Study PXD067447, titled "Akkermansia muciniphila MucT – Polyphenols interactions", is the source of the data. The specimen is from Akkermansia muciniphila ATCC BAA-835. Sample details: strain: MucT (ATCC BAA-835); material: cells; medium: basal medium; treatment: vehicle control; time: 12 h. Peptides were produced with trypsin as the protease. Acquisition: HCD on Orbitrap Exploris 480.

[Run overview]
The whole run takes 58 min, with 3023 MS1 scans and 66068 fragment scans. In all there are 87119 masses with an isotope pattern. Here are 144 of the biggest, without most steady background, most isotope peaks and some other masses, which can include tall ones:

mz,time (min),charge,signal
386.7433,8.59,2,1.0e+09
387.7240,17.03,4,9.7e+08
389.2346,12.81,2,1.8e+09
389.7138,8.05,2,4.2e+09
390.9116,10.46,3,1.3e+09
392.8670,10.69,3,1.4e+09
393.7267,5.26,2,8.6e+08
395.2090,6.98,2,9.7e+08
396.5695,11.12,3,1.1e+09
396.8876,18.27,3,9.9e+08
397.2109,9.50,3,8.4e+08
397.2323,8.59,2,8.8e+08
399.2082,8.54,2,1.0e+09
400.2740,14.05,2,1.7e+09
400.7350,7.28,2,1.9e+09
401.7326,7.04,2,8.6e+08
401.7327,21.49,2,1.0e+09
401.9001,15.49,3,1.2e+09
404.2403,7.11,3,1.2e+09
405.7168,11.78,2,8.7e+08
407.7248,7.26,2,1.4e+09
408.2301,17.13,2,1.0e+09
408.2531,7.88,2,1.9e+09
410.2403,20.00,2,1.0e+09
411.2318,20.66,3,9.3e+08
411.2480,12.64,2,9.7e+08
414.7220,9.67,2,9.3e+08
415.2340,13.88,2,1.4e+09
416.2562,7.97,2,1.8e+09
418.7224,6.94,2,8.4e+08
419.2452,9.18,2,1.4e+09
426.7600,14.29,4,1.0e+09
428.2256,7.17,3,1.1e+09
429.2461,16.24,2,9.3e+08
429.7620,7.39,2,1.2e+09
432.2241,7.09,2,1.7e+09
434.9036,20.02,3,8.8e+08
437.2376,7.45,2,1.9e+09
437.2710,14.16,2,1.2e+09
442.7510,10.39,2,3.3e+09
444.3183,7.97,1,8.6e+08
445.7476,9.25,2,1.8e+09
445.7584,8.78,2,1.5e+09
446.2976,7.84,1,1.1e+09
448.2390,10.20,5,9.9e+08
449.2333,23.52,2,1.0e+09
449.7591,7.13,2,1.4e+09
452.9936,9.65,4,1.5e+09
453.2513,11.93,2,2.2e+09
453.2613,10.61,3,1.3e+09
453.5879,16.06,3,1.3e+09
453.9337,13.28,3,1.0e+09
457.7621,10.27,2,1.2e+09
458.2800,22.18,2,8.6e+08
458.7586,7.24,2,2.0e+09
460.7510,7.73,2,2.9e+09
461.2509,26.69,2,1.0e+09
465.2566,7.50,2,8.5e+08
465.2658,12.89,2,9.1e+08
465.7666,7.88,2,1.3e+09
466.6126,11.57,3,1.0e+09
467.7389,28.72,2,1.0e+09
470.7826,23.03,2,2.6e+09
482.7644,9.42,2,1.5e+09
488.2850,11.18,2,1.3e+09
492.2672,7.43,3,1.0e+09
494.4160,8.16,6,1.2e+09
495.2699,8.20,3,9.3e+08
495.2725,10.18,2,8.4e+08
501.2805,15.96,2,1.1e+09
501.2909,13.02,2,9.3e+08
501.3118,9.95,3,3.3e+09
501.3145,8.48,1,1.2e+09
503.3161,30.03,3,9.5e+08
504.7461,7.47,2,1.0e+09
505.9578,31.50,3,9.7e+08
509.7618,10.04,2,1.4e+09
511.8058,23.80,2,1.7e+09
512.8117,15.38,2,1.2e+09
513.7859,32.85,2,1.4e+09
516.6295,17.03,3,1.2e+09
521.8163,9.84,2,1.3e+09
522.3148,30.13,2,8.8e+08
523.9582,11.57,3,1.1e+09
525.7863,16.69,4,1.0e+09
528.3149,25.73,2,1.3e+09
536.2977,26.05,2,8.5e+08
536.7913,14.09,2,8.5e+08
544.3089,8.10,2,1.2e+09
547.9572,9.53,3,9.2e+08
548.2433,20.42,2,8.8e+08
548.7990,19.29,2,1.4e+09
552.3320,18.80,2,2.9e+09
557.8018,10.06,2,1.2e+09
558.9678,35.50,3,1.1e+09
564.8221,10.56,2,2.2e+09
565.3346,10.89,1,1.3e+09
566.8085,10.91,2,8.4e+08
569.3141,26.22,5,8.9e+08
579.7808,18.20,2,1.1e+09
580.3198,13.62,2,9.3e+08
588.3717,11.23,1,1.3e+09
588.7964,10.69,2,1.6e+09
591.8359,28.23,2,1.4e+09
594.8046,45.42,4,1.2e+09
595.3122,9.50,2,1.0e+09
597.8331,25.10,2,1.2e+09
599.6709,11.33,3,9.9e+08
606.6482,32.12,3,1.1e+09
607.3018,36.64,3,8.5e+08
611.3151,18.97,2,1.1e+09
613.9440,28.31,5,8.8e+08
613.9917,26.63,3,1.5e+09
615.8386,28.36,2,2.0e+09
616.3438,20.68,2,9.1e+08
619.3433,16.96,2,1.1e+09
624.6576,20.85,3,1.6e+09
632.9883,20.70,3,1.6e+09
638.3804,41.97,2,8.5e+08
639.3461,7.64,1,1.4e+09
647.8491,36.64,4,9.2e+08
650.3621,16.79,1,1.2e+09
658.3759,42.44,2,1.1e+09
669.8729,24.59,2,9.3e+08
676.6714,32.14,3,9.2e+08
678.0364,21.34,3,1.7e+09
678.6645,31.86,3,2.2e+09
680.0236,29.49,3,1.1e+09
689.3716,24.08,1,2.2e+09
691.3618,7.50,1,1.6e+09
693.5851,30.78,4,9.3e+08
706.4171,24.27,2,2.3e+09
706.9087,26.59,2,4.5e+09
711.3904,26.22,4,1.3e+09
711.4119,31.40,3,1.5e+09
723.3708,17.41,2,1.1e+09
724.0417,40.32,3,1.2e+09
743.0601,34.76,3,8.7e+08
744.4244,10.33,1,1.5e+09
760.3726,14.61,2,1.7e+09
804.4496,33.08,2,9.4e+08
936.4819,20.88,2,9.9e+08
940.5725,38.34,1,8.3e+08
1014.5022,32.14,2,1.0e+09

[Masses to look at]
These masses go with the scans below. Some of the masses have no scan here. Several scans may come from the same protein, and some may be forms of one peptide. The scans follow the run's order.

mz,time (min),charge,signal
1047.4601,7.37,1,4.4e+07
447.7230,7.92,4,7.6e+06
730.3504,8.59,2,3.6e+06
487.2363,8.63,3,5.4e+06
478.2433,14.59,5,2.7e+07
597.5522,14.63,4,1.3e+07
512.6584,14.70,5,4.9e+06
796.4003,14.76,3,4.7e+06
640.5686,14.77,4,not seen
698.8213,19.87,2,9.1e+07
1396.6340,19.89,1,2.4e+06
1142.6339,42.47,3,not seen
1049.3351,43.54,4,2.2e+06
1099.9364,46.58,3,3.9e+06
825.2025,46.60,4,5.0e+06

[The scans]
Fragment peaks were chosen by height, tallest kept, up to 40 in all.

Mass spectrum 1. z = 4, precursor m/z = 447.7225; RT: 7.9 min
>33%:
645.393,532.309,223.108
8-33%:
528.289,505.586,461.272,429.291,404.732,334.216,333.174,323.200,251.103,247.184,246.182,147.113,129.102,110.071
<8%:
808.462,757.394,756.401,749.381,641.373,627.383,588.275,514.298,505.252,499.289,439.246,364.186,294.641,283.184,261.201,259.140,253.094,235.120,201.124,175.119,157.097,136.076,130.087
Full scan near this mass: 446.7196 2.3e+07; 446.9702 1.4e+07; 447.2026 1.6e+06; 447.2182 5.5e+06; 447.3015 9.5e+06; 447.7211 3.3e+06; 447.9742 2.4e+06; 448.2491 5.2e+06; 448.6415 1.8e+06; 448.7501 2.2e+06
Candidates, best first:
1. AEKNKDTYIHPDNSR	tentative
What each peak is:
- y1, 175.119
- y5, 588.275
- y5^2+, 294.641
- immonium H, 110.071
- immonium Y, 136.076
Likely also present: SYLAKGEK, 2+, precursor 448.25. Ions: y1 147.113, b2 251.103, y3 333.174, b3 364.186, y4 461.272, y5 532.309, y6 645.393, b7 749.381

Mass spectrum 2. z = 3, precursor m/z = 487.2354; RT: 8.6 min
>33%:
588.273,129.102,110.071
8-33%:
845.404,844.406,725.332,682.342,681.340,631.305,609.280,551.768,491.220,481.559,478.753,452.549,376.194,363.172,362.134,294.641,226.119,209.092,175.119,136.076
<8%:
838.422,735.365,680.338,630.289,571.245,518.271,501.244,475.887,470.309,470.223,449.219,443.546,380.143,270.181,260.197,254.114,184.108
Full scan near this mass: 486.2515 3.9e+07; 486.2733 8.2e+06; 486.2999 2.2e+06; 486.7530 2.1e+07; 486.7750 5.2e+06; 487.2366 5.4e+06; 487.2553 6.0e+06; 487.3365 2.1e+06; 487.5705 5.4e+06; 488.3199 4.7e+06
Candidates, best first:
1. NKDTYIHPDNSR	confident
What each peak is:
- y1, 175.119
- y3, 376.194
- y4, 491.220
- y5, 588.273
- y5^2+, 294.641
- y6, 725.332
- y6^2+, 363.172
- y7, 838.422
- y8^2+, 501.244
- y9^2+, 551.768
- y10^2+, 609.280
- y11^3+, 449.219
- b6, 735.365
- y5-NH3, 571.245
- b2-NH3, 226.119
- prec-NH3^3+, 481.559
- internal DTY-H2O, 362.134
- internal DTY, 380.143
- immonium H, 110.071
- immonium Y, 136.076

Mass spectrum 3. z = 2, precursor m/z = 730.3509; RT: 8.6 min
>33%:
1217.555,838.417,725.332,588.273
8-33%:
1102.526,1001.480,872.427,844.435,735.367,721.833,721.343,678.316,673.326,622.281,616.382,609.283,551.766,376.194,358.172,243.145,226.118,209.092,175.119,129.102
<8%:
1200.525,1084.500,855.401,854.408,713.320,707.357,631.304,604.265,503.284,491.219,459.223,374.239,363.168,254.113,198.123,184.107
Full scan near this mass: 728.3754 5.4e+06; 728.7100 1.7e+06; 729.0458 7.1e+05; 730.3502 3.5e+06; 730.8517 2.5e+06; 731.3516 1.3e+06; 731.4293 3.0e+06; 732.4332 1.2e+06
Same neutral mass as scan 2, in a different charge state and at about the same time. Recurring here: scan 2's y3, y4, y5, y6, y6^2+, y7, y9^2+ and y10^2+.
Candidates, best first:
1. NKDTYIHPDNSR	confident
What each peak is:
- y1, 175.119
- y3, 376.194
- y4, 491.219
- y5, 588.273
- y6, 725.332
- y6^2+, 363.168
- y7, 838.417
- y8, 1001.480
- y9, 1102.526
- y9^2+, 551.766
- y10, 1217.555
- y10^2+, 609.283
- y11^2+, 673.326
- b2, 243.145
- b3, 358.172
- b4, 459.223
- b5, 622.281
- b6, 735.367
- b7, 872.427
- b9, 1084.500
- y10-NH3, 1200.525
- b2-NH3, 226.118
- b7-H2O, 854.408
- b7-NH3, 855.401
- a7, 844.435
- prec-H2O^2+, 721.343
- prec-NH3^2+, 721.833

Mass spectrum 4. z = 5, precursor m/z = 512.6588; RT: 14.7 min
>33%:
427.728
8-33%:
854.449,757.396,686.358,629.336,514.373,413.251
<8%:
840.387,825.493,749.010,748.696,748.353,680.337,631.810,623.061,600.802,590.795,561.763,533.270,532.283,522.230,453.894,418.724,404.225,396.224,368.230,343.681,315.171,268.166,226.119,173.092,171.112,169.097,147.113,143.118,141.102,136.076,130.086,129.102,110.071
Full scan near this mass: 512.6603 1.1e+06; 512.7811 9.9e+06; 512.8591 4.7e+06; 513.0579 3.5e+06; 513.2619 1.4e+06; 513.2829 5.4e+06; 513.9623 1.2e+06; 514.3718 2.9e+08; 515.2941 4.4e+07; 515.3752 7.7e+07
Candidates, best first:
1. AEKNKDTYIHPDNSRFPNDVAK	fairly confident
What each peak is:
- y1, 147.113
- y11^2+, 631.810
- y12^2+, 680.337
- y12^3+, 453.894
- b6, 686.358
- b6^2+, 343.681
- b9^2+, 532.283
- b10^2+, 600.802
- b19^3+, 748.353
- y1-H2O, 129.102
- y1-NH3, 130.086
- a2, 173.092
- immonium H, 110.071
- immonium Y, 136.076
Likely also present: GLPAGPGAATGR, 2+, precursor 512.78. Ions: b2 171.112, b3 268.166, b5 396.224, y4 404.225, y7 629.336, y9 757.396, y10 854.449

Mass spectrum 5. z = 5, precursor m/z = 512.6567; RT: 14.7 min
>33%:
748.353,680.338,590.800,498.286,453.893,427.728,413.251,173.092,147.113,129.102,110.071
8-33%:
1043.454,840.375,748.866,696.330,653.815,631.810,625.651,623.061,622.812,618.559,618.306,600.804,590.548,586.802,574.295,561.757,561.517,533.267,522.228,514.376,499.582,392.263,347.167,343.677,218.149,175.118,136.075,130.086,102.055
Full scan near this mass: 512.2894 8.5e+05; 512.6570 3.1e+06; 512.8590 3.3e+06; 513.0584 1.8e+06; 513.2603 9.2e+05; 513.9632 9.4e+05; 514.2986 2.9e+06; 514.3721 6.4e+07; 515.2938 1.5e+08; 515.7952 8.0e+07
Same precursor as scan 4 and at about the same time. The peaks in common include that scan's b6^2+, b10^2+, b19^3+, y1, y11^2+, y12^2+ and y12^3+.
Candidates, best first:
1. AEKNKDTYIHPDNSRFPNDVAK	fairly confident
What each peak is:
- y1, 147.113
- y2, 218.149
- y10^2+, 574.295
- y11^2+, 631.810
- y12^2+, 680.338
- y12^3+, 453.893
- y13^2+, 748.866
- y13^3+, 499.582
- b6^2+, 343.677
- b10^2+, 600.804
- b19^3+, 748.353
- y1-H2O, 129.102
- y1-NH3, 130.086
- a2, 173.092
- immonium E, 102.055
- immonium H, 110.071
- immonium Y, 136.075

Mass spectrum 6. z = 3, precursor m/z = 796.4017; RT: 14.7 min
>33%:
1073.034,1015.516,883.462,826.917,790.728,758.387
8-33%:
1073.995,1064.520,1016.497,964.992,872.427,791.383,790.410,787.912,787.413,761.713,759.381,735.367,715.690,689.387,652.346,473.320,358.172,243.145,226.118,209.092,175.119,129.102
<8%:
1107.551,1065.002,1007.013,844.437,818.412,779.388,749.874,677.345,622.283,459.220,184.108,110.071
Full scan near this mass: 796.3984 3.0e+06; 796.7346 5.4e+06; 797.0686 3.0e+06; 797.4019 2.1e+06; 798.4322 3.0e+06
Relative to scan 3, this peptide measures about 927.50 Da heavier. The peaks in common include that scan's b2, b3, b4, b5, b6, b7 and y1. Shifted by that mass, divided by the ion's charge: scan 3's y6^2+ to 826.917 (y14^2+ here), y9^2+ to 1015.516 (y17^2+ here), y10^2+ to 1073.034 (y18^2+ here).
Candidates, best first:
1. NKDTYIHPDNSRFPNDVAKR	fairly confident
What each peak is:
- y1, 175.119
- y4, 473.320
- y11^2+, 652.346
- y13^2+, 758.387
- y14^2+, 826.917
- y15^2+, 883.462
- y16^2+, 964.992
- y17^2+, 1015.516
- y17^3+, 677.345
- y18^2+, 1073.034
- y18^3+, 715.690
- b2, 243.145
- b3, 358.172
- b4, 459.220
- b5, 622.283
- b6, 735.367
- b7, 872.427
- y13-NH3^2+, 749.874
- y18-NH3^2+, 1064.520
- b2-NH3, 226.118
- a7, 844.437
- prec-NH3^3+, 790.728
- immonium H, 110.071

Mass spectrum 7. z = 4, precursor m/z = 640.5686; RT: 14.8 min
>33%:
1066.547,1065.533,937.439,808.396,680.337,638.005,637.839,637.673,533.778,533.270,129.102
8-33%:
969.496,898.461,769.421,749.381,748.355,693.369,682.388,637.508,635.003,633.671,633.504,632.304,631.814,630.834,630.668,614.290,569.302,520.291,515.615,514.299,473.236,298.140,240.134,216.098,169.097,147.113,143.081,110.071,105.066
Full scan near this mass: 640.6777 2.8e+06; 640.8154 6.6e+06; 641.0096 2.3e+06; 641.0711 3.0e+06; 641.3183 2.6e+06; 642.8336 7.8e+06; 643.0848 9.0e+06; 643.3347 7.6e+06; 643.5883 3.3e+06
Same neutral mass as scan 5, at another charge and at about the same time. Recurring here: that scan's b19^3+, y1, y11^2+ and y12^2+.
Candidates, best first:
1. AEKNKDTYIHPDNSRFPNDVAK	tentative
What each peak is:
- y1, 147.113
- y11^2+, 631.814
- y12^2+, 680.337
- b19^3+, 748.355
- y1-H2O, 129.102
- immonium H, 110.071

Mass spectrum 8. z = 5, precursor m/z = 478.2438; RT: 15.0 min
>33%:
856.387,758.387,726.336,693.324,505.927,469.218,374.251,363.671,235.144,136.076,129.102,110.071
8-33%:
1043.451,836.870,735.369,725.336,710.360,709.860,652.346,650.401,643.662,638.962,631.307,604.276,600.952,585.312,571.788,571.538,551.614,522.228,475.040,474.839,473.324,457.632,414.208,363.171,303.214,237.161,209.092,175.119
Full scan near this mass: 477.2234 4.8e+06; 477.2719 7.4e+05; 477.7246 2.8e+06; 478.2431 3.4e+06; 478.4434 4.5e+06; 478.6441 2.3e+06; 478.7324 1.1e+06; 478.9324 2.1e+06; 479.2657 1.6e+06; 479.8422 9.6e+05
The same neutral mass as scan 6, in a different charge state and at about the same time. Shared peaks include scan 6's b6, y1, y4, y11^2+ and y13^2+.
Candidates, best first:
1. NKDTYIHPDNSRFPNDVAKR	fairly confident
What each peak is:
- y1, 175.119
- y2, 303.214
- y3, 374.251
- y4, 473.324
- y4^2+, 237.161
- y11^2+, 652.346
- y12^2+, 709.860
- y13^2+, 758.387
- y13^3+, 505.927
- y14^3+, 551.614
- y16^3+, 643.662
- b6, 735.369
- b16^3+, 638.962
- b5-H2O, 604.276
- prec-NH3^5+, 474.839
- immonium H, 110.071
- immonium Y, 136.076
- prec-NH3^5+ isotope, 475.040
- y12^2+ isotope, 710.360

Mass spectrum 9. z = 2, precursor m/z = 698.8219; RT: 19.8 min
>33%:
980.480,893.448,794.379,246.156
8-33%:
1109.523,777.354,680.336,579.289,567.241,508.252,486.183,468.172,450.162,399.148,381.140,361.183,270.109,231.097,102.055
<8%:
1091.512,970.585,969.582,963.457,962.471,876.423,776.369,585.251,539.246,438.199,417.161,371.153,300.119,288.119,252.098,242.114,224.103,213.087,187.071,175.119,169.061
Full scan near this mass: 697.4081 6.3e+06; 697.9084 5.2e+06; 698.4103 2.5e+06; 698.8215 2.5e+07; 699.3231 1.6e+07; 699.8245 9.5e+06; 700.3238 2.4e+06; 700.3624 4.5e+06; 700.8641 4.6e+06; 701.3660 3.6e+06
Candidates, best first:
1. EGTESVNTAFDAR	confident
What each peak is:
- y1, 175.119
- y2, 246.156
- y3, 361.183
- y4, 508.252
- y5, 579.289
- y6, 680.336
- y7, 794.379
- y8, 893.448
- y9, 980.480
- y10, 1109.523
- b2, 187.071
- b3, 288.119
- b4, 417.161
- y7-H2O, 776.369
- y7-NH3, 777.354
- y8-NH3, 876.423
- y9-H2O, 962.471
- y9-NH3, 963.457
- y10-H2O, 1091.512
- b2-H2O, 169.061
- b3-H2O, 270.109
- b4-H2O, 399.148
- b5-H2O, 486.183
- b6-H2O, 585.251
- a1, 102.055
- internal TE-H2O, 213.087
- internal TE, 231.097

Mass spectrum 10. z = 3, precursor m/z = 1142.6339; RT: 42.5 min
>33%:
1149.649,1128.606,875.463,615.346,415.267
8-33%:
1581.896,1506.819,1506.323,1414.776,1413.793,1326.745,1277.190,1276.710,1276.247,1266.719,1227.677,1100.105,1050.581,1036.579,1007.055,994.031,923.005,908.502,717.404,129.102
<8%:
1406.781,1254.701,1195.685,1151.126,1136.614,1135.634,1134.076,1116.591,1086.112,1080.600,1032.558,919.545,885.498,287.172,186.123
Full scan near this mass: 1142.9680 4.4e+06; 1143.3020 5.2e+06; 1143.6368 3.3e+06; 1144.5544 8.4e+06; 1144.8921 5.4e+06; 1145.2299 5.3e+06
Candidates, best first:
1. KTGKPFFLYLAFPAPHGNLVVPGVPYPSGGGLK	fairly confident
What each peak is:
- y7, 615.346
- y9, 875.463
- y12, 1128.606
- y13, 1227.677
- y14, 1326.745
- y19^2+, 923.005
- y21^2+, 1007.055
- y22^2+, 1080.600
- y29^2+, 1506.323
- b3, 287.172
- b4, 415.267
- b8, 919.545
- b10, 1195.685
- b11, 1266.719
- b12, 1413.793
- b14, 1581.896
- b16^2+, 908.502
- b18^2+, 994.031
- b19^2+, 1050.581
- b20^2+, 1100.105
- b21^2+, 1149.649
- y1-H2O, 129.102
- prec-H2O^3+, 1136.614
- internal GK, 186.123
- y29^2+ isotope, 1506.819

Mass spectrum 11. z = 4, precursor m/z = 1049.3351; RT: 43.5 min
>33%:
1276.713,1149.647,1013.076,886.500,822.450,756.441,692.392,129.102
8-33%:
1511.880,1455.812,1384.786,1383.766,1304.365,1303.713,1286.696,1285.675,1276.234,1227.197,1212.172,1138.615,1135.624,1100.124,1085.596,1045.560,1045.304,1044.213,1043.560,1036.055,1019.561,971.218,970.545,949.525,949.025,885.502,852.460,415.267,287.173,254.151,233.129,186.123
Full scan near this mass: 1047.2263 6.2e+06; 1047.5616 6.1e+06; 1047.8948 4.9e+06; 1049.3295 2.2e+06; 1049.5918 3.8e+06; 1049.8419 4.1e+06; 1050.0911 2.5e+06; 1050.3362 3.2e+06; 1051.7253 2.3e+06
Candidates, best first:
1. TGKPFFLYLAFPAPHGNLVVPGVPYPSGGGLKGGLQWVKK	tentative
2. KTGKPFFLYLAFPAPHGNLVVPGVPYPSGGGLKGGLQWVK	doubtful
The evidence is split between these peptides.
What each peak is for the first candidate:
- y15, 1511.880
- y15^2+, 756.441
- y17^2+, 886.500
- y20^2+, 1013.076
- y29^3+, 970.545
- y30^3+, 1019.561
- b3, 287.173
- b10, 1138.615
- b11, 1285.675
- b19^2+, 1036.055
- b20^2+, 1085.596
- b23^2+, 1212.172
- y1-H2O, 129.102
- internal VPG, 254.151

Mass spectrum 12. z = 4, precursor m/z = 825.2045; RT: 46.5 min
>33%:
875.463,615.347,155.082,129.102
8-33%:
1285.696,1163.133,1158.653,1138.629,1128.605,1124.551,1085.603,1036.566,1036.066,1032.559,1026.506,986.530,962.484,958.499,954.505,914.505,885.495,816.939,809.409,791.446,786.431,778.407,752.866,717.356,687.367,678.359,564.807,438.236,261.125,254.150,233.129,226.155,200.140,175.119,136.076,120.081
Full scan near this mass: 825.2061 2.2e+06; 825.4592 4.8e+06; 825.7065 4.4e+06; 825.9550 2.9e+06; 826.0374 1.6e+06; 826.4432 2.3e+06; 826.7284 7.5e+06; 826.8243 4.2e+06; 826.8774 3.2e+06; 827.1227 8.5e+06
Relative to scan 10, this peptide measures about 128.09 Da lighter. The peaks in common include that scan's y7, y9 and y12. Moved by the same mass, divided by the ion's charge: scan 10's b8 to 791.446 (b7 here), b11 to 1138.629 (b10 here), b12 to 1285.696 (b11 here), b19^2+ to 986.530 (b18^2+ here), b20^2+ to 1036.066 (b19^2+ here).
Candidates, best first:
1. TGKPFFLYLAFPAPHGNLVVPGVPYPSGGGLK	fairly confident
What each peak is:
- y7, 615.347
- y8, 778.407
- y9, 875.463
- y9^2+, 438.236
- y12, 1128.605
- y12^2+, 564.807
- b6, 678.359
- b7, 791.446
- b8, 954.505
- b10, 1138.629
- b11, 1285.696
- b18^2+, 986.530
- b19^2+, 1036.066
- b20^2+, 1085.603
- y1-H2O, 129.102
- internal PG, 155.082
- internal KP, 226.155
- internal PY-CO, 233.129
- internal VPG, 254.150
- internal PY, 261.125
- immonium F, 120.081
- immonium Y, 136.076
- b19^2+ isotope, 1036.566

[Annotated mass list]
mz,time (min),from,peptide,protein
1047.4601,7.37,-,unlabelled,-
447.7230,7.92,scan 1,AEKNKDTYIHPDNSR (uncertain),"Sulfatase (B2UNH7), if the peptide is right"
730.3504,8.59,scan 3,NKDTYIHPDNSR,Sulfatase (B2UNH7)
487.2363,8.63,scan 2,NKDTYIHPDNSR,Sulfatase (B2UNH7)
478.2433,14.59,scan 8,NKDTYIHPDNSRFPNDVAKR,Sulfatase (B2UNH7)
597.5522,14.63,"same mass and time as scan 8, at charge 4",NKDTYIHPDNSRFPNDVAKR,Sulfatase (B2UNH7)
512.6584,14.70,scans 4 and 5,AEKNKDTYIHPDNSRFPNDVAK,Sulfatase (B2UNH7)
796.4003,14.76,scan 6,NKDTYIHPDNSRFPNDVAKR,Sulfatase (B2UNH7)
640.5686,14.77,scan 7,AEKNKDTYIHPDNSRFPNDVAK (uncertain),"Sulfatase (B2UNH7), if the peptide is right"
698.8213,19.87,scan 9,EGTESVNTAFDAR,Sulfatase (B2UNH7)
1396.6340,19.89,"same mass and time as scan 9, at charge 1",EGTESVNTAFDAR,Sulfatase (B2UNH7)
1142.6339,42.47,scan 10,KTGKPFFLYLAFPAPHGNLVVPGVPYPSGGGLK,Sulfatase (B2UNH7)
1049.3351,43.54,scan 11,TGKPFFLYLAFPAPHGNLVVPGVPYPSGGGLKGGLQWVKK (only a guess),"Sulfatase (B2UNH7), if the peptide is right"
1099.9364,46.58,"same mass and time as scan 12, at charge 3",TGKPFFLYLAFPAPHGNLVVPGVPYPSGGGLK,Sulfatase (B2UNH7)
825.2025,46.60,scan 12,TGKPFFLYLAFPAPHGNLVVPGVPYPSGGGLK,Sulfatase (B2UNH7)

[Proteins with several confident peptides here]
- Scans 2, 3, 4, 5, 6, 8, 9, 10 and 12: 6 peptides of Sulfatase (Amuc_0451, B2UNH7). These scans cover residues 238-270 and 279-314 of its 719 residues. Scans 1, 7 and 11 may belong here too.